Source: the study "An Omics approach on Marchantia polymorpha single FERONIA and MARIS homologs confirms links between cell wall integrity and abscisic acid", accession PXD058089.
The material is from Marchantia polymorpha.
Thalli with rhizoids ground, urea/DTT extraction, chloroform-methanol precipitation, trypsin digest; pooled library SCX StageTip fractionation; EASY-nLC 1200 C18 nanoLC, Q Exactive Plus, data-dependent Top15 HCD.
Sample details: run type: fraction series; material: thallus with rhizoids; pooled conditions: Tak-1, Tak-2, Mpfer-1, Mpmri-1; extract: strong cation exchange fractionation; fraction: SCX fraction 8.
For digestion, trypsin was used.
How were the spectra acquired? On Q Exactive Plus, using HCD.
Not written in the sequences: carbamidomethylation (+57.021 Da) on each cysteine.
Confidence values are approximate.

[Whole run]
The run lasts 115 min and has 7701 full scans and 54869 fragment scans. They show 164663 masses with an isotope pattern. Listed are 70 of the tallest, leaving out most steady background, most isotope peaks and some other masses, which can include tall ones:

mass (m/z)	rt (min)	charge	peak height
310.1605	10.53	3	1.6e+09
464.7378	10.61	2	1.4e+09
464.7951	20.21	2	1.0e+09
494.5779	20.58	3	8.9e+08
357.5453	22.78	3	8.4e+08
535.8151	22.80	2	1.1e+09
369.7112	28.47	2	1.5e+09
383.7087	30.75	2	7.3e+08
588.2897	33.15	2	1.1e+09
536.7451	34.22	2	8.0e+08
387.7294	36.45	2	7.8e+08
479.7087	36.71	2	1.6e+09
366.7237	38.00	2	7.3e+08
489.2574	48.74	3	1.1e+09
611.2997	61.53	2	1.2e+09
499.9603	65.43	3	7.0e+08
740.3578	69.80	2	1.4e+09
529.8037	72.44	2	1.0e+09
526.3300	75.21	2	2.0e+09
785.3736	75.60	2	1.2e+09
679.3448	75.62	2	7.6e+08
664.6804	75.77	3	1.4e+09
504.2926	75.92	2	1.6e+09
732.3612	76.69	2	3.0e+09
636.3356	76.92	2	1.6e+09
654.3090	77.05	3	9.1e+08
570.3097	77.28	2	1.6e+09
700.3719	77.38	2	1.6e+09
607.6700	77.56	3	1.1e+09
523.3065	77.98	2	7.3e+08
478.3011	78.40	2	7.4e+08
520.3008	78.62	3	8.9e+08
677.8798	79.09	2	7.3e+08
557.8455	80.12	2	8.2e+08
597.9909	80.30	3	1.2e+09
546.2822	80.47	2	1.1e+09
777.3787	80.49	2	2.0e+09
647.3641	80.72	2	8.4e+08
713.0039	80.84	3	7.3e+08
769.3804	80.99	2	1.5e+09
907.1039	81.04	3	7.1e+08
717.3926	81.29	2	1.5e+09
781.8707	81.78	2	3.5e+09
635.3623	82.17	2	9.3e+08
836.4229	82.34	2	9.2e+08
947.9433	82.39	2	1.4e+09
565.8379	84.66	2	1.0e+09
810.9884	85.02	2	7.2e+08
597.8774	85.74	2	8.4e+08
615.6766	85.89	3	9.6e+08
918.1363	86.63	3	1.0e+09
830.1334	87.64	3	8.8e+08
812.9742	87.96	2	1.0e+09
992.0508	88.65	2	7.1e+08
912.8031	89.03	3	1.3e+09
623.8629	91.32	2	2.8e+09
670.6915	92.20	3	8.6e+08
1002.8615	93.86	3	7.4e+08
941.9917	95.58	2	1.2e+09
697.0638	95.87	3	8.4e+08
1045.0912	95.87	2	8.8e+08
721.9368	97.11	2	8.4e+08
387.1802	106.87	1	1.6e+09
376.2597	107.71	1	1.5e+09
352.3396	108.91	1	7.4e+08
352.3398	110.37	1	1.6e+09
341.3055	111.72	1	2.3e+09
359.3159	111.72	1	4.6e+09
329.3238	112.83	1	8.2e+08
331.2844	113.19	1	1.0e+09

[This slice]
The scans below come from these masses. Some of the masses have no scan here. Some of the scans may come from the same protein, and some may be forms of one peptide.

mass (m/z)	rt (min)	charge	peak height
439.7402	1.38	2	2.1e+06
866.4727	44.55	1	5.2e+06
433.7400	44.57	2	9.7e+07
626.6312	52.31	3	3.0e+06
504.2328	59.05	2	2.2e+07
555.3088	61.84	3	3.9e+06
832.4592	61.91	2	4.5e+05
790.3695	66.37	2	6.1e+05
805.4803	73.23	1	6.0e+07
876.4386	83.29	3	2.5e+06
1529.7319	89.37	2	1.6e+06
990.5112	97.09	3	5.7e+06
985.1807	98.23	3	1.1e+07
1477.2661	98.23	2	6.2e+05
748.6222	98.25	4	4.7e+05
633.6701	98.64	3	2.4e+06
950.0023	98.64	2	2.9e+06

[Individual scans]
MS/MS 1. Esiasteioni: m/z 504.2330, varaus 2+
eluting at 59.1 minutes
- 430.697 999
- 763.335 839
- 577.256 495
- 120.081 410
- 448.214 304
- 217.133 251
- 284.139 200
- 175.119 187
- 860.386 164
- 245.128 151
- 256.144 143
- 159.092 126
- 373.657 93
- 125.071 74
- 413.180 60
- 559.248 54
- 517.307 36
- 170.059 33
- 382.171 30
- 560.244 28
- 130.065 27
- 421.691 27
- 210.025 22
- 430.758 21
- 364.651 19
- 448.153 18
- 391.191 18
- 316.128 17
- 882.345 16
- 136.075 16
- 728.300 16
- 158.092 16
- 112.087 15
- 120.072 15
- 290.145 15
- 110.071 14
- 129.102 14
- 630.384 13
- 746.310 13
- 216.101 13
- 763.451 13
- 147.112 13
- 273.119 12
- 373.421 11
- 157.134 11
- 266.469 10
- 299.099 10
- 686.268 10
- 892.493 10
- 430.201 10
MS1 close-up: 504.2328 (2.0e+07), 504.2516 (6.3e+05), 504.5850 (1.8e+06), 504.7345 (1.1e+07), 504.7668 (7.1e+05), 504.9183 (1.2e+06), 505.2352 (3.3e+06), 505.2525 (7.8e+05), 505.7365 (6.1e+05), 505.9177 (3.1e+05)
Peak labels: y1+ at 175.119, y2+ at 290.145, y3+ at 391.191, y4+ at 448.214, y5+ at 577.256, y6+ at 763.335, y6++ at 382.171, y7+ at 860.386, y7++ at 430.697, b2+ at 245.128, b4+ at 560.244, y1-NH3+ at 158.092, y2-NH3+ at 273.119, y4-H2O+ at 430.201, y5-H2O+ at 559.248, y6-NH3+ at 746.310, y6-NH3++ at 373.657, y7-H2O++ at 421.691, a2+ at 217.133, int PW-CO at 256.144, int PW at 284.139, int WE at 316.128, int PWE at 413.180, Imm-R-NH3 at 112.087, Imm-F at 120.081, Imm-W at 159.092
Leading candidate: FPWEGTDR
Confidence: 0.99

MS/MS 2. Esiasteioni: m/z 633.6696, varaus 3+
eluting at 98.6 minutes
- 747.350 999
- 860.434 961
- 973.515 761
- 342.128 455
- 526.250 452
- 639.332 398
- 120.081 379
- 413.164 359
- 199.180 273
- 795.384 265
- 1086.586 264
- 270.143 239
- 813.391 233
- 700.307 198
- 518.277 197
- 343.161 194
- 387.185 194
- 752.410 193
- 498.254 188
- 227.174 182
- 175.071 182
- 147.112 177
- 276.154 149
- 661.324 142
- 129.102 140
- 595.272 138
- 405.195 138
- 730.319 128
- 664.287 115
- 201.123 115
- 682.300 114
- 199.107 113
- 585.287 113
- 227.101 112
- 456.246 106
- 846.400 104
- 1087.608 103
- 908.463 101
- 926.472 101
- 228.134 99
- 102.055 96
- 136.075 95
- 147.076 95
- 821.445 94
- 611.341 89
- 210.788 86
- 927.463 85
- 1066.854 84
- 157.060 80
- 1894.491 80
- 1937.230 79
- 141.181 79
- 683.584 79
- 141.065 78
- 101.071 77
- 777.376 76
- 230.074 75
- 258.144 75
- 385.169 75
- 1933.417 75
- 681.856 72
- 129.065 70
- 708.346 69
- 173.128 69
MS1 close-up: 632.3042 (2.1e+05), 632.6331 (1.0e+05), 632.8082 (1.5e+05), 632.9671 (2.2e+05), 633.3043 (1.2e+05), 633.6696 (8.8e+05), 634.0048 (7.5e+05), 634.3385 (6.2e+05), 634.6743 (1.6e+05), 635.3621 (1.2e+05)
Peak labels: y1+ at 147.112, y2+ at 276.154, y3+ at 405.195, y4+ at 518.277, y6+ at 747.350, y7+ at 860.434, y8+ at 973.515, y9+ at 1086.586, b2+ at 175.071, b7+ at 700.307, b8+ at 813.391, b9+ at 926.472, y1-H2O+ at 129.102, y2-H2O+ at 258.144, y3-H2O+ at 387.185, y6-NH3+ at 730.319, b2-H2O+ at 157.060, b3-H2O+ at 270.143, b7-H2O+ at 682.300, b8-H2O+ at 795.384, b9-H2O+ at 908.463, a2+ at 147.076, int SL-CO at 173.128, int PE-CO at 199.107, int LI-CO at 199.180, int SL at 201.123, int PE at 227.101, int LI at 227.174, int LN at 228.134, int ND at 230.074, int PED at 342.128, int LND at 343.161, int PEDA at 413.164, int ILND at 456.246, int PEDAL at 526.250, int PEDALI at 639.332, Imm-E at 102.055
Leading candidate: SSLPEDALIILNDIEEK
Confidence: 0.99

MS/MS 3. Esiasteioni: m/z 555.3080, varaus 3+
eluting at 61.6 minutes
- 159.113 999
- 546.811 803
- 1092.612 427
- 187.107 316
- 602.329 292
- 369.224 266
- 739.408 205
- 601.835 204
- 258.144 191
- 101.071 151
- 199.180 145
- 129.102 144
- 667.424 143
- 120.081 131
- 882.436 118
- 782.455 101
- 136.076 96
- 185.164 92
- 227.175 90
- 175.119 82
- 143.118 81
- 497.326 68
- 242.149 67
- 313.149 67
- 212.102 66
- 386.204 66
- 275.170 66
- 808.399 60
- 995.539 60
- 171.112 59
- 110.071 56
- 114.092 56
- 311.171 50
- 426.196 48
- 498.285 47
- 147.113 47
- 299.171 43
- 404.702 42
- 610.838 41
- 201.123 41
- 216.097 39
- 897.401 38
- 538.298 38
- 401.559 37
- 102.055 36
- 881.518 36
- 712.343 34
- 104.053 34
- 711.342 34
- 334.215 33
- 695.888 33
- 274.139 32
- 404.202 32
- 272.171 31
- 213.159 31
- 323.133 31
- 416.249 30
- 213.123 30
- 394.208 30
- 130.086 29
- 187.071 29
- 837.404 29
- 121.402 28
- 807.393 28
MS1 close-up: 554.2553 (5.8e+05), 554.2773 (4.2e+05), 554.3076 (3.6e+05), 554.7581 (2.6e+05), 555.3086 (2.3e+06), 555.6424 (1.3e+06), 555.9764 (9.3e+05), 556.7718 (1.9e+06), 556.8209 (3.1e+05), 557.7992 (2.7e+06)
Peak labels: y1+ at 175.119, y2+ at 272.171, y3+ at 369.224, y6+ at 667.424, y6++ at 334.215, y7+ at 782.455, y8+ at 881.518, y9++ at 498.285, y10+ at 1092.612, y10++ at 546.811, y11++ at 610.838, y13++ at 695.888, y14++ at 739.408, b2+ at 187.107, b3+ at 274.139, y10-NH3++ at 538.298, y11-H2O++ at 601.835, y11-NH3++ at 602.329, b4-H2O+ at 313.149, a2+ at 159.113, int GL-CO at 143.118, int GL at 171.112, int PN at 212.102, int LQ at 242.149, int SGL at 258.144, int GLQ at 299.171, int PNV at 311.171, int SGLQ at 386.204, int PNVD at 426.196, Imm-Q at 101.071
Leading candidate: SVSGLQPNVDGIKPPR
Confidence: 0.99

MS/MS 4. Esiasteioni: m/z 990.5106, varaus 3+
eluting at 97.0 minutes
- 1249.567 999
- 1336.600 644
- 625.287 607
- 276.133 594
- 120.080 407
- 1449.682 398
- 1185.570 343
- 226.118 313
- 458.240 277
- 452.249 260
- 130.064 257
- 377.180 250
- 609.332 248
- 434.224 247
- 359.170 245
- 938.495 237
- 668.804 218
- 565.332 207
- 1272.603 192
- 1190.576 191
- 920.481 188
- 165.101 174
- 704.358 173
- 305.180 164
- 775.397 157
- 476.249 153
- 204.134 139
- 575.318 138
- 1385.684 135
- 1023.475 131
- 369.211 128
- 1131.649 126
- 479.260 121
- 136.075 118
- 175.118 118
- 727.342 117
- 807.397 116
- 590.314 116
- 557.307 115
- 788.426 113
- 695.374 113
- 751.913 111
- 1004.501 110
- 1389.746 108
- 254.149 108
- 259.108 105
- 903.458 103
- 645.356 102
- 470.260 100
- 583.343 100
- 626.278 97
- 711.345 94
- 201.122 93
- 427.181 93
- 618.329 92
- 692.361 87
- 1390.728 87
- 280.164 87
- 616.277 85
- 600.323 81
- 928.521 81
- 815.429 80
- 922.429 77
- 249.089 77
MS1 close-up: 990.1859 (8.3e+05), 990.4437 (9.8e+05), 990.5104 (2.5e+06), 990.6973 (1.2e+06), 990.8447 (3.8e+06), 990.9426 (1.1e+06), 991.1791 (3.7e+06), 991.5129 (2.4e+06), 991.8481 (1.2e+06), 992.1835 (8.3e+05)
Peak labels: y2+ at 204.134, y3+ at 305.180, y4+ at 434.224, y6+ at 590.314, y7+ at 704.358, y8+ at 775.397, y9+ at 922.429, y10+ at 1023.475, y12+ at 1249.567, y12++ at 625.287, y13+ at 1336.600, y13++ at 668.804, y14+ at 1449.682, b2+ at 276.133, b3+ at 377.180, b4+ at 476.249, b5+ at 575.318, b8+ at 938.495, y12-CH4SO+ at 1185.570, y12-H2O++ at 616.277, y13-CH4SO+ at 1272.603, y14-CH4SO+ at 1385.684, b2-NH3+ at 259.108, b3-H2O+ at 359.170, b4-H2O+ at 458.240, b5-H2O+ at 557.307, b7-H2O+ at 807.397, b8-H2O+ at 920.481, b13-H2O+ at 1389.746, b13-NH3+ at 1390.728, int TV at 201.122, int TM[Oxidation] at 249.089, int PTVA at 369.211, int PTVAT at 470.260, int PTVATI at 583.343, Imm-F at 120.080, Imm-Y at 136.075
Leading candidate: FQTVVSYLPTVATILSPETM[Oxidation]ANGVETGK
Confidence: 0.99

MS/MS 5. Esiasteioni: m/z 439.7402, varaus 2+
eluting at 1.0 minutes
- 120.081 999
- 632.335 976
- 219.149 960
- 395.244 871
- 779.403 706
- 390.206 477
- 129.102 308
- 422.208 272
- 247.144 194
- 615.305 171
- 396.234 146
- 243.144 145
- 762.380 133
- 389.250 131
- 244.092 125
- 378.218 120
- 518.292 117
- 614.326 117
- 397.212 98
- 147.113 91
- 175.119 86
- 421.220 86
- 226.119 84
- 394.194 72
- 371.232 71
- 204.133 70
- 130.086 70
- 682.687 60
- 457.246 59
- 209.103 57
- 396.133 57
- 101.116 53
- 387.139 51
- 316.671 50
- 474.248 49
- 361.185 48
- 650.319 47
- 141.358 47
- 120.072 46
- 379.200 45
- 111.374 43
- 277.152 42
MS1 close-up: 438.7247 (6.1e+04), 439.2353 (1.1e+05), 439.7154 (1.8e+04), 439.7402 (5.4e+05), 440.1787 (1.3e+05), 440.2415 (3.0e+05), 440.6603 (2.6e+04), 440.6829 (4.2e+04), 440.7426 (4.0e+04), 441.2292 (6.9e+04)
Peak labels: y1+ at 147.113, y3+ at 389.250, y4+ at 518.292, y5+ at 632.335, y5++ at 316.671, y6+ at 779.403, y6++ at 390.206, b2+ at 247.144, b3+ at 361.185, y1-H2O+ at 129.102, y1-NH3+ at 130.086, y5-H2O+ at 614.326, y5-NH3+ at 615.305, y6-NH3+ at 762.380, a2+ at 219.149, int NK at 243.144, int NE at 244.092, Imm-F at 120.081
Leading candidate: VFNENKK
Confidence: 0.98

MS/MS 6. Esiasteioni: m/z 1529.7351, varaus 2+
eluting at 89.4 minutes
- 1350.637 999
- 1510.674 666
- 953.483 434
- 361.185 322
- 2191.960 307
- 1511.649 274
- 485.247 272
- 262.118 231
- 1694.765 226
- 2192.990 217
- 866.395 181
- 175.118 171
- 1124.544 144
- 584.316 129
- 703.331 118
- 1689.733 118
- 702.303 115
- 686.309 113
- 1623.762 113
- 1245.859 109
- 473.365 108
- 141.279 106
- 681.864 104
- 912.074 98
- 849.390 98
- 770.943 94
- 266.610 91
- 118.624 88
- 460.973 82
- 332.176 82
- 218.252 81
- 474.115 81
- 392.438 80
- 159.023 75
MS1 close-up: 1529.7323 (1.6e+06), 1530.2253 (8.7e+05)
Peak labels: y1+ at 175.118, y3+ at 485.247, y4+ at 584.316, y8+ at 953.483, y10+ at 1124.544, y12+ at 1350.637, y13+ at 1510.674, y14+ at 1623.762, y15+ at 1694.765, b2+ at 262.118, b3+ at 361.185, b6+ at 703.331, b7+ at 866.395, b6-NH3+ at 686.309, b7-NH3+ at 849.390
Leading candidate: FNVVNEYPAESLALCPEGNPNSAVFYR at M+1
Confidence: 0.90

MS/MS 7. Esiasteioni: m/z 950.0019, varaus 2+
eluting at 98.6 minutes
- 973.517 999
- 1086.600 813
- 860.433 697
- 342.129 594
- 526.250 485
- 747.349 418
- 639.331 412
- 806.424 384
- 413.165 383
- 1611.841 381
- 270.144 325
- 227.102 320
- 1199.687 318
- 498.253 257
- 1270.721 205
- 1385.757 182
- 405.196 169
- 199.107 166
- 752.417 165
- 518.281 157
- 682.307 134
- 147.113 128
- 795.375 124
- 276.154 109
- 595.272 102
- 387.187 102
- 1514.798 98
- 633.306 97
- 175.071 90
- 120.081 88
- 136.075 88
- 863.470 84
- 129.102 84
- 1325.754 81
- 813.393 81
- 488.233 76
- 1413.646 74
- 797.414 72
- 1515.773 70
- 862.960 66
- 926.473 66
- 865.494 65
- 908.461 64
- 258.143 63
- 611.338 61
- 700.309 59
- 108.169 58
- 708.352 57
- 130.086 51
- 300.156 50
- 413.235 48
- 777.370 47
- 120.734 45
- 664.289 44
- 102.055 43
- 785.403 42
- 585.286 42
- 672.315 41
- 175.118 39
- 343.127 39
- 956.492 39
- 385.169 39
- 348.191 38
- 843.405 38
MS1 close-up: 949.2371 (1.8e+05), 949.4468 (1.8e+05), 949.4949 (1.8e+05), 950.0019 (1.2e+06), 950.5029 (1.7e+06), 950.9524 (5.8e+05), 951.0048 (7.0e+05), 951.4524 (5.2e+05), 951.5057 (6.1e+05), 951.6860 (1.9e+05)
The same neutral mass as scan 2, in a different charge state and at about the same time. Recurring here: scan 2's y1+, y2+, y3+, y4+, y6+, y7+, y8+ and y9+.
Peak labels: y1+ at 147.113, y2+ at 276.154, y3+ at 405.196, y4+ at 518.281, y5+ at 633.306, y6+ at 747.349, y7+ at 860.433, y8+ at 973.517, y9+ at 1086.600, y10+ at 1199.687, y11+ at 1270.721, y12+ at 1385.757, y13+ at 1514.798, y14+ at 1611.841, y14++ at 806.424, y15++ at 862.960, b2+ at 175.071, b7+ at 700.309, b8+ at 813.393, b9+ at 926.473, y1-H2O+ at 129.102, y1-NH3+ at 130.086, y2-H2O+ at 258.143, y3-H2O+ at 387.187, y7-NH3+ at 843.405, y8-NH3+ at 956.492, y14-H2O++ at 797.414, b3-H2O+ at 270.144, b7-H2O+ at 682.307, b9-H2O+ at 908.461, a7+ at 672.315, a8+ at 785.403, int PE-CO at 199.107, int PE at 227.102, int DAL at 300.156, int PED at 342.129, int PEDA at 413.165, int DALI at 413.235, int PEDAL at 526.250, int PEDALI at 639.331, Imm-E at 102.055
Leading candidate: SSLPEDALIILNDIEEK
Confidence: 0.99

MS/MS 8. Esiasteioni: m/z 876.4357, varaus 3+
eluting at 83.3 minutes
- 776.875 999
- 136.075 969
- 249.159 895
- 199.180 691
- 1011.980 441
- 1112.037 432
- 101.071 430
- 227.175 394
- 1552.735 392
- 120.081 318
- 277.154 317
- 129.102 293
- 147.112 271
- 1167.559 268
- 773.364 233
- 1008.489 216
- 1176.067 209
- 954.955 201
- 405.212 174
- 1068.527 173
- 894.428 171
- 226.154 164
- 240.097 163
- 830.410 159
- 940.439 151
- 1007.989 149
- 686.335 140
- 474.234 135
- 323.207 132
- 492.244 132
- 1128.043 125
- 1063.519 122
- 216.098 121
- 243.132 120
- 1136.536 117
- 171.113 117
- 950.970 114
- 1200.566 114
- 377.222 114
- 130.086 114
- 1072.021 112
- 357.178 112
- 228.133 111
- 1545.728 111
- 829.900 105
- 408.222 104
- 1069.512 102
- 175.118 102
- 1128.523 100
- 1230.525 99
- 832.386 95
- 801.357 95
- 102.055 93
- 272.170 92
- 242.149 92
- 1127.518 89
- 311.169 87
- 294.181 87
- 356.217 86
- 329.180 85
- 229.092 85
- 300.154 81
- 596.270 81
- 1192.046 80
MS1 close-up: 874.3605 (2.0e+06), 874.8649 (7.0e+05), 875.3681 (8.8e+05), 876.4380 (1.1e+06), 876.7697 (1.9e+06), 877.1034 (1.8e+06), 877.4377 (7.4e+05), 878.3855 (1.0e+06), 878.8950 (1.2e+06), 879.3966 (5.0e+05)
Peak labels: y1+ at 147.112, y2+ at 294.181, y4+ at 408.222, y6+ at 686.335, y7+ at 801.357, y14+ at 1552.735, y14++ at 776.875, y18++ at 954.955, y19++ at 1011.980, y20++ at 1068.527, y21++ at 1112.037, y22++ at 1176.067, b2+ at 277.154, b3+ at 405.212, b4+ at 492.244, b22++ at 1167.559, y1-H2O+ at 129.102, y1-NH3+ at 130.086, y15-H2O++ at 832.386, b4-H2O+ at 474.234, a2+ at 249.159, a3+ at 377.222, int GL at 171.113, int QS at 216.098, int PK at 226.154, int IN at 228.133, int NGG at 229.092, int LQ at 242.149, int LE at 243.132, int GLE at 300.154, int LQS-H2O at 311.169, int PPK at 323.207, int LQS at 329.180, int GGLE at 357.178, Imm-Q at 101.071, Imm-E at 102.055, Imm-F at 120.081, Imm-Y at 136.075
Leading candidate: YLQSINGGLEPPKSENVDMFGGFK
Confidence: 0.99

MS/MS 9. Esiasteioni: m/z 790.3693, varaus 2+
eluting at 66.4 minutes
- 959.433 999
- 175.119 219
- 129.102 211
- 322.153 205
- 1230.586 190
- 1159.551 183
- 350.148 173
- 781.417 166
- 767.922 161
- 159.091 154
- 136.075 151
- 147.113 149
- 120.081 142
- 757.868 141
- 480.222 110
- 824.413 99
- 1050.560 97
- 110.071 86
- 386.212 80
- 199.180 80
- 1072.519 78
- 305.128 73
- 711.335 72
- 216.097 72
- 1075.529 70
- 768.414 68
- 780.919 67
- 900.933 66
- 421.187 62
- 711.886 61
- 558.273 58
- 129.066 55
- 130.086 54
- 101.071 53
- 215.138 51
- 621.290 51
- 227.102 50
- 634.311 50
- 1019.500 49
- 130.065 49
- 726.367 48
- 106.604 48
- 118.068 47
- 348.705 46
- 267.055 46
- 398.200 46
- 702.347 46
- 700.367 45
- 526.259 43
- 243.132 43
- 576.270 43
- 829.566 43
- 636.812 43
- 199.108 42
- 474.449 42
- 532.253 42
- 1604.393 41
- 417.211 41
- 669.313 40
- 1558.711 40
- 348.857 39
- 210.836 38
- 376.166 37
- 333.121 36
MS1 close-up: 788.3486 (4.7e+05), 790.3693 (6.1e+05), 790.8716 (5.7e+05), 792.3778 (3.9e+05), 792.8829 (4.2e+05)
Peak labels: y1+ at 175.119, y3+ at 386.212, y6+ at 702.347, y8+ at 959.433, y8++ at 480.222, y9+ at 1072.519, y10+ at 1159.551, y11+ at 1230.586, b2+ at 350.148, b3+ at 421.187, a2+ at 322.153, Imm-Q at 101.071, Imm-Y at 136.075, Imm-W at 159.091
Leading candidate: WYASLPCSTQPNR
Confidence: 0.99

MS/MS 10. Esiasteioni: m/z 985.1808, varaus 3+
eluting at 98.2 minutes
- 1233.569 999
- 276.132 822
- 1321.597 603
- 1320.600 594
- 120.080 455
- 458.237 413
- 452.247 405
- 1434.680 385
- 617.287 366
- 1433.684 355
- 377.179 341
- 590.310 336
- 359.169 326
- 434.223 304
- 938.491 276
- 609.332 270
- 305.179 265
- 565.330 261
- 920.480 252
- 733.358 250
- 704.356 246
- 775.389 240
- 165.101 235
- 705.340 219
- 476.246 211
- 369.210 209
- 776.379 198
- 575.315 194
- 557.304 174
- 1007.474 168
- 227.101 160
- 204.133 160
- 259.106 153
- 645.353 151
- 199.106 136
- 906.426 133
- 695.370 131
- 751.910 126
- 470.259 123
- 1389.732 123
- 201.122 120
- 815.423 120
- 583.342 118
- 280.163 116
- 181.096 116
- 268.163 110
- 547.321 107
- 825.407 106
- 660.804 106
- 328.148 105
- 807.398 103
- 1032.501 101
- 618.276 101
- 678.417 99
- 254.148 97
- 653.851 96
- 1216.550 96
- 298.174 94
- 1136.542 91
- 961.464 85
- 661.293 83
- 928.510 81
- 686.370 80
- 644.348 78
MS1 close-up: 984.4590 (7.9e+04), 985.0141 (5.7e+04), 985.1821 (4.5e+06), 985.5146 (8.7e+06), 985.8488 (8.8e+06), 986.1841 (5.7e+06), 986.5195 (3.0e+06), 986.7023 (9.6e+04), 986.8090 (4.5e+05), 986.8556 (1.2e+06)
Against scan 4, this peptide measures about 15.99 Da lighter. Shared peaks include scan 4's b5+, b8+, y2+, y3+, y4+, y6+, y7+ and y8+. Shifted by that mass, divided by the ion's charge: scan 4's y9+ to 906.426, y10+ to 1007.474, y12+ to 1233.569, y12++ to 617.287, y13+ to 1320.600.
Peak labels: y2+ at 204.133, y3+ at 305.179, y4+ at 434.223, y6+ at 590.310, y7+ at 704.356, y8+ at 775.389, y9+ at 906.426, y10+ at 1007.474, y12+ at 1233.569, y12++ at 617.287, y13+ at 1320.600, y13++ at 660.804, y14+ at 1433.684, b2+ at 276.132, b3+ at 377.179, b4+ at 476.246, b5+ at 575.315, b7+ at 825.407, b8+ at 938.491, y12-NH3+ at 1216.550, b2-NH3+ at 259.106, b3-H2O+ at 359.169, b4-H2O+ at 458.237, b5-H2O+ at 557.304, b7-H2O+ at 807.398, b8-H2O+ at 920.480, b13-H2O+ at 1389.732, a5+ at 547.321, int PT-H2O at 181.096, int PT at 199.106, int TV at 201.122, int PE at 227.101, int PTV-H2O at 280.163, int PTV at 298.174, int PET at 328.148, int PTVA at 369.210, int PTVAT at 470.259, int PTVATI at 583.342, Imm-F at 120.080, y13+ isotope at 1321.597, y14+ isotope at 1434.680
Leading candidate: FQTVVSYLPTVATILSPETMANGVETGK
Confidence: 0.99

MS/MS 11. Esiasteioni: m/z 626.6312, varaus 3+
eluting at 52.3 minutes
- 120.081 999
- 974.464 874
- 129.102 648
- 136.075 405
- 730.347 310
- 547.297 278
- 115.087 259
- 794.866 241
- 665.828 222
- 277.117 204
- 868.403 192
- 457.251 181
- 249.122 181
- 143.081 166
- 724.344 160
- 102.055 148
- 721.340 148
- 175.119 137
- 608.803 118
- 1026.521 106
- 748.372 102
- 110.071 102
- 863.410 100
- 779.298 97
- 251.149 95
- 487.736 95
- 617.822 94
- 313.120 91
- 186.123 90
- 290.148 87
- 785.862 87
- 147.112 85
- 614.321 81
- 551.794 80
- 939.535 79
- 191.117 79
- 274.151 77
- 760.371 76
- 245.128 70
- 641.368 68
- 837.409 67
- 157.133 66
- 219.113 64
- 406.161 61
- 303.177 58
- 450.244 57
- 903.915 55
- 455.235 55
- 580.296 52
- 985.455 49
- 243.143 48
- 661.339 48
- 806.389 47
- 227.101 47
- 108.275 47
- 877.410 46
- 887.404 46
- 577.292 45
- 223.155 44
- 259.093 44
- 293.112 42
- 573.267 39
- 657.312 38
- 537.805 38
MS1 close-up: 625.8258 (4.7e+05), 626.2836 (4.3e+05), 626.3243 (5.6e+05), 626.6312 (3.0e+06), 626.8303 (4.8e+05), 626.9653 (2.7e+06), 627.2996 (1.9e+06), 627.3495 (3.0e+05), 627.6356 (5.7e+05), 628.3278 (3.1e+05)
Peak labels: y1+ at 175.119, y3+ at 303.177, y4+ at 450.244, y5+ at 547.297, y5++ at 274.151, y6+ at 661.339, y7+ at 748.372, y8+ at 877.410, y9+ at 974.464, y9++ at 487.736, y11++ at 580.296, y12++ at 608.803, y13++ at 665.828, y14++ at 730.347, y15++ at 794.866, y16++ at 868.403, y17++ at 903.915, b2+ at 143.081, b3+ at 290.148, y13-NH3++ at 657.312, y14-H2O++ at 721.340, y15-H2O++ at 785.862, a2+ at 115.087, int GK at 186.123, int AF-CO at 191.117, int AF at 219.113, int PE at 227.101, int GGK at 243.143, int PF at 245.128, int FE-CO at 249.122, int EE at 259.093, int FE at 277.117, int FEE at 406.161, Imm-E at 102.055, Imm-F at 120.081
Leading candidate: AAFEENGGKPESNPFGAR
Confidence: 0.99

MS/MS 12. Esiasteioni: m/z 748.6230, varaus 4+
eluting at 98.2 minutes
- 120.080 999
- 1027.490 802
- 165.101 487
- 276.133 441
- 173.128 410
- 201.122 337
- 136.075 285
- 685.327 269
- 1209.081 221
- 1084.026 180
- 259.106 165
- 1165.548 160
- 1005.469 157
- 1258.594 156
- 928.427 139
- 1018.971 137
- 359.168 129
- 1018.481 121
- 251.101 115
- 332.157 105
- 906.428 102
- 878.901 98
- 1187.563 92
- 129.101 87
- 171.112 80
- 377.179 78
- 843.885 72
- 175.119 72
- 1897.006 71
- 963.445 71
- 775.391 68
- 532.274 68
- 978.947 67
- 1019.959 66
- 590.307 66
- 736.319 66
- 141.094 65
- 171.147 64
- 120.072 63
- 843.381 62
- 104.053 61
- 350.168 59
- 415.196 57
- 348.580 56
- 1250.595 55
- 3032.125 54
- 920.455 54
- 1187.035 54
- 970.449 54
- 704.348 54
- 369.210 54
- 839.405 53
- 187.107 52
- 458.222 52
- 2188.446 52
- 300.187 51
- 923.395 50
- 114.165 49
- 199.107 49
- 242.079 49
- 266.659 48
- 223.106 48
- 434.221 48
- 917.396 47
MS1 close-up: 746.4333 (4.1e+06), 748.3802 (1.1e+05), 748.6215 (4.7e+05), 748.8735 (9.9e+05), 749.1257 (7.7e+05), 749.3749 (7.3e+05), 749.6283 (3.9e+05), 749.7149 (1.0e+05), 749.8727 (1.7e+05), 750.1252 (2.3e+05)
Relative to scan 10, the neutral mass is about 37.94 Da heavier. Recurring here: that scan's b2+, b3+, y4+, y6+, y7+, y8+ and y9+.
Peak labels: y4+ at 434.221, y6+ at 590.307, y7+ at 704.348, y8+ at 775.391, y9+ at 906.428, y14++ at 736.319, y16++ at 843.381, y17++ at 878.901, y18++ at 928.427, y19++ at 978.947, y20++ at 1027.490, y21++ at 1084.026, y22++ at 1165.548, y23++ at 1209.081, y24++ at 1258.594, b2+ at 276.133, b3+ at 377.179, y1-H2O+ at 129.101, y2-NH3+ at 187.107, y19-NH3++ at 970.449, y20-H2O++ at 1018.481, y20-NH3++ at 1018.971, b2-NH3+ at 259.106, b3-H2O+ at 359.168, int VA at 171.112, int TV-CO at 173.128, int PT at 199.107, int TV at 201.122, int SY-CO at 223.106, int SY at 251.101, int TVV at 300.187, int VSY-H2O at 332.157, int VSY at 350.168, int PTVA at 369.210, Imm-M at 104.053, Imm-F at 120.080, Imm-Y at 136.075, y16++ isotope at 843.885
Leading candidate: FQTVVSYLPTVATILSPETMANGVETGK with a calcium ion in place of two protons (+37.947 Da); the site is not settled
Confidence: 0.90

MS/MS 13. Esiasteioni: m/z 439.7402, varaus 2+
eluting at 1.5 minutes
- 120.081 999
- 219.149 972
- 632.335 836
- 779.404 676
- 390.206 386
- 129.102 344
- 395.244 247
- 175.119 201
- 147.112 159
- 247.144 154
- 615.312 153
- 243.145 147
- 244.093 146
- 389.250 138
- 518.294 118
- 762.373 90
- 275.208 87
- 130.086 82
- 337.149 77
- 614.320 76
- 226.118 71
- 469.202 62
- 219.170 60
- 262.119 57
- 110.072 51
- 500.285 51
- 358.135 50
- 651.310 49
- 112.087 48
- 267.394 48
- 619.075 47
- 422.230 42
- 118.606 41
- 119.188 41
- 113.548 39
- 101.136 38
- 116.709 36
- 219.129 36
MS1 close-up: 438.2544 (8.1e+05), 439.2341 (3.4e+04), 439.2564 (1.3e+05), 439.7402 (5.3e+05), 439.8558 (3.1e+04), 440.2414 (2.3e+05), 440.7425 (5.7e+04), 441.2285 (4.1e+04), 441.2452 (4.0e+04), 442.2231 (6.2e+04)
The same precursor as scan 5. The peaks in common include scan 5's b2+, y1+, y3+, y4+, y5+, y6+ and y6++.
Peak labels: y1+ at 147.112, y2+ at 275.208, y3+ at 389.250, y4+ at 518.294, y5+ at 632.335, y6+ at 779.404, y6++ at 390.206, b2+ at 247.144, y1-H2O+ at 129.102, y1-NH3+ at 130.086, y4-H2O+ at 500.285, y5-H2O+ at 614.320, y5-NH3+ at 615.312, y6-NH3+ at 762.373, a2+ at 219.149, int NK at 243.145, int NE at 244.093, int FN at 262.119, int NEN at 358.135, Imm-F at 120.081
Leading candidate: VFNENKK
Confidence: 0.99

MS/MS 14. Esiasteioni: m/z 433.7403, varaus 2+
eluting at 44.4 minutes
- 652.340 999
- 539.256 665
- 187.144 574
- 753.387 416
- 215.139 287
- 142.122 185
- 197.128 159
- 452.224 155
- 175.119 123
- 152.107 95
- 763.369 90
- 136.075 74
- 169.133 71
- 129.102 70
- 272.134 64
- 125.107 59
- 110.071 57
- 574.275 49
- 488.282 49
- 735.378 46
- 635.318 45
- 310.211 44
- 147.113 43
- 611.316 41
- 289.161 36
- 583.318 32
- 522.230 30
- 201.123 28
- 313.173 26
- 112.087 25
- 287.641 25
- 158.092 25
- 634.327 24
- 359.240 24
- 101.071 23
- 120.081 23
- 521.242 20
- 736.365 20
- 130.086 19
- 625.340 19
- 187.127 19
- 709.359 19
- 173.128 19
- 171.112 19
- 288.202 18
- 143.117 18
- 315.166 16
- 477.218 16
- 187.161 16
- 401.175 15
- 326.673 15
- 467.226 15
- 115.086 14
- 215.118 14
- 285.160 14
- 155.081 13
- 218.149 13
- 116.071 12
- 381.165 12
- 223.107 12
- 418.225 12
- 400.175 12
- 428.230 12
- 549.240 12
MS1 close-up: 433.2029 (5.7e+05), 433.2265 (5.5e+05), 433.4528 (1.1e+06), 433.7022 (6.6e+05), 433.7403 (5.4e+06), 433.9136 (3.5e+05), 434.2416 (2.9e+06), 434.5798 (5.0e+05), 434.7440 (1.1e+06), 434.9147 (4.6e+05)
Peak labels: y1+ at 175.119, y2+ at 289.161, y3+ at 452.224, y4+ at 539.256, y5+ at 652.340, y5++ at 326.673, y6+ at 753.387, b2+ at 215.139, y1-NH3+ at 158.092, y2-NH3+ at 272.134, y4-H2O+ at 521.242, y4-NH3+ at 522.230, y5-H2O+ at 634.327, y5-NH3+ at 635.318, y6-H2O+ at 735.378, y6-NH3+ at 736.365, b2-H2O+ at 197.128, b3-H2O+ at 310.211, a2+ at 187.144, int LS-CO at 173.128, int LS at 201.123, Imm-R-NH3 at 112.087, Imm-Y at 136.075
Leading candidate: LTLSYNR
Confidence: 0.95

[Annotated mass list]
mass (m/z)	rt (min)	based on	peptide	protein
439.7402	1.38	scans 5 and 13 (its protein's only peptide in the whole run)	VFNENKK	Uncharacterized protein (A0A176VLA1) (rests on one peptide)
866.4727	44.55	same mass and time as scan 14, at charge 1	LTLSYNR	ATP synthase subunit gamma, mitochondrial (A0AAF6BWB4)
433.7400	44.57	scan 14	LTLSYNR	ATP synthase subunit gamma, mitochondrial (A0AAF6BWB4)
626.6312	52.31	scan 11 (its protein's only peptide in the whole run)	AAFEENGGKPESNPFGAR	ALOG domain-containing protein (A0A176WJ54) (rests on one peptide)
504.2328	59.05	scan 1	FPWEGTDR	Eukaryotic translation initiation factor 2 subunit beta (A0A176VPK6)
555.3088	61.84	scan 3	SVSGLQPNVDGIKPPR	Rhodanese domain-containing protein (A0A176WAV0)
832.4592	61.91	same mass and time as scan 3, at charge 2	SVSGLQPNVDGIKPPR	Rhodanese domain-containing protein (A0A176WAV0)
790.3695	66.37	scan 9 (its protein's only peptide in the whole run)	WYASLPCSTQPNR	Phospholipase C (A0AAF6B8P2) (rests on one peptide)
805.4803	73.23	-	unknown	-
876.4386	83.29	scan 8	YLQSINGGLEPPKSENVDMFGGFK	Rhodanese domain-containing protein (A0A176WAV0)
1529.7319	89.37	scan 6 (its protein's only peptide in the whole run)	FNVVNEYPAESLALCPEGNPNSAVFYR at M+1	Uncharacterized protein (A0A176VLA1) (rests on one peptide)
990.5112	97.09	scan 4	FQTVVSYLPTVATILSPETM[Oxidation]ANGVETGK	ATP synthase subunit gamma, mitochondrial (A0AAF6BWB4)
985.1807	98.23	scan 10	FQTVVSYLPTVATILSPETMANGVETGK	ATP synthase subunit gamma, mitochondrial (A0AAF6BWB4)
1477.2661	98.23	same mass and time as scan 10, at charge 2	FQTVVSYLPTVATILSPETMANGVETGK	ATP synthase subunit gamma, mitochondrial (A0AAF6BWB4)
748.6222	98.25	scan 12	FQTVVSYLPTVATILSPETMANGVETGK, carrying a calcium ion in place of two protons (+37.947 Da) at an undetermined site	ATP synthase subunit gamma, mitochondrial (A0AAF6BWB4)
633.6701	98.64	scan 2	SSLPEDALIILNDIEEK	Rhodanese domain-containing protein (A0A176WAV0)
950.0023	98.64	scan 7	SSLPEDALIILNDIEEK	Rhodanese domain-containing protein (A0A176WAV0)

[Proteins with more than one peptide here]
- Scans 2, 3, 7 and 8: 3 peptides of Rhodanese domain-containing protein (AXG93_4295s1340, A0A176WAV0). These scans cover residues 150-173, 593-608 and 660-676 of its 1037 residues.
- Scans 4, 10, 12 and 14: 2 peptides of ATP synthase subunit gamma, mitochondrial (Mp_7g05150, A0AAF6BWB4). These scans cover residues 212-239 and 303-309 of its 332 residues.
- Scans 5, 6 and 13: 2 peptides of Uncharacterized protein (AXG93_3661s1270, A0A176VLA1). These scans cover residues 47-73 and 129-135 of its 155 residues.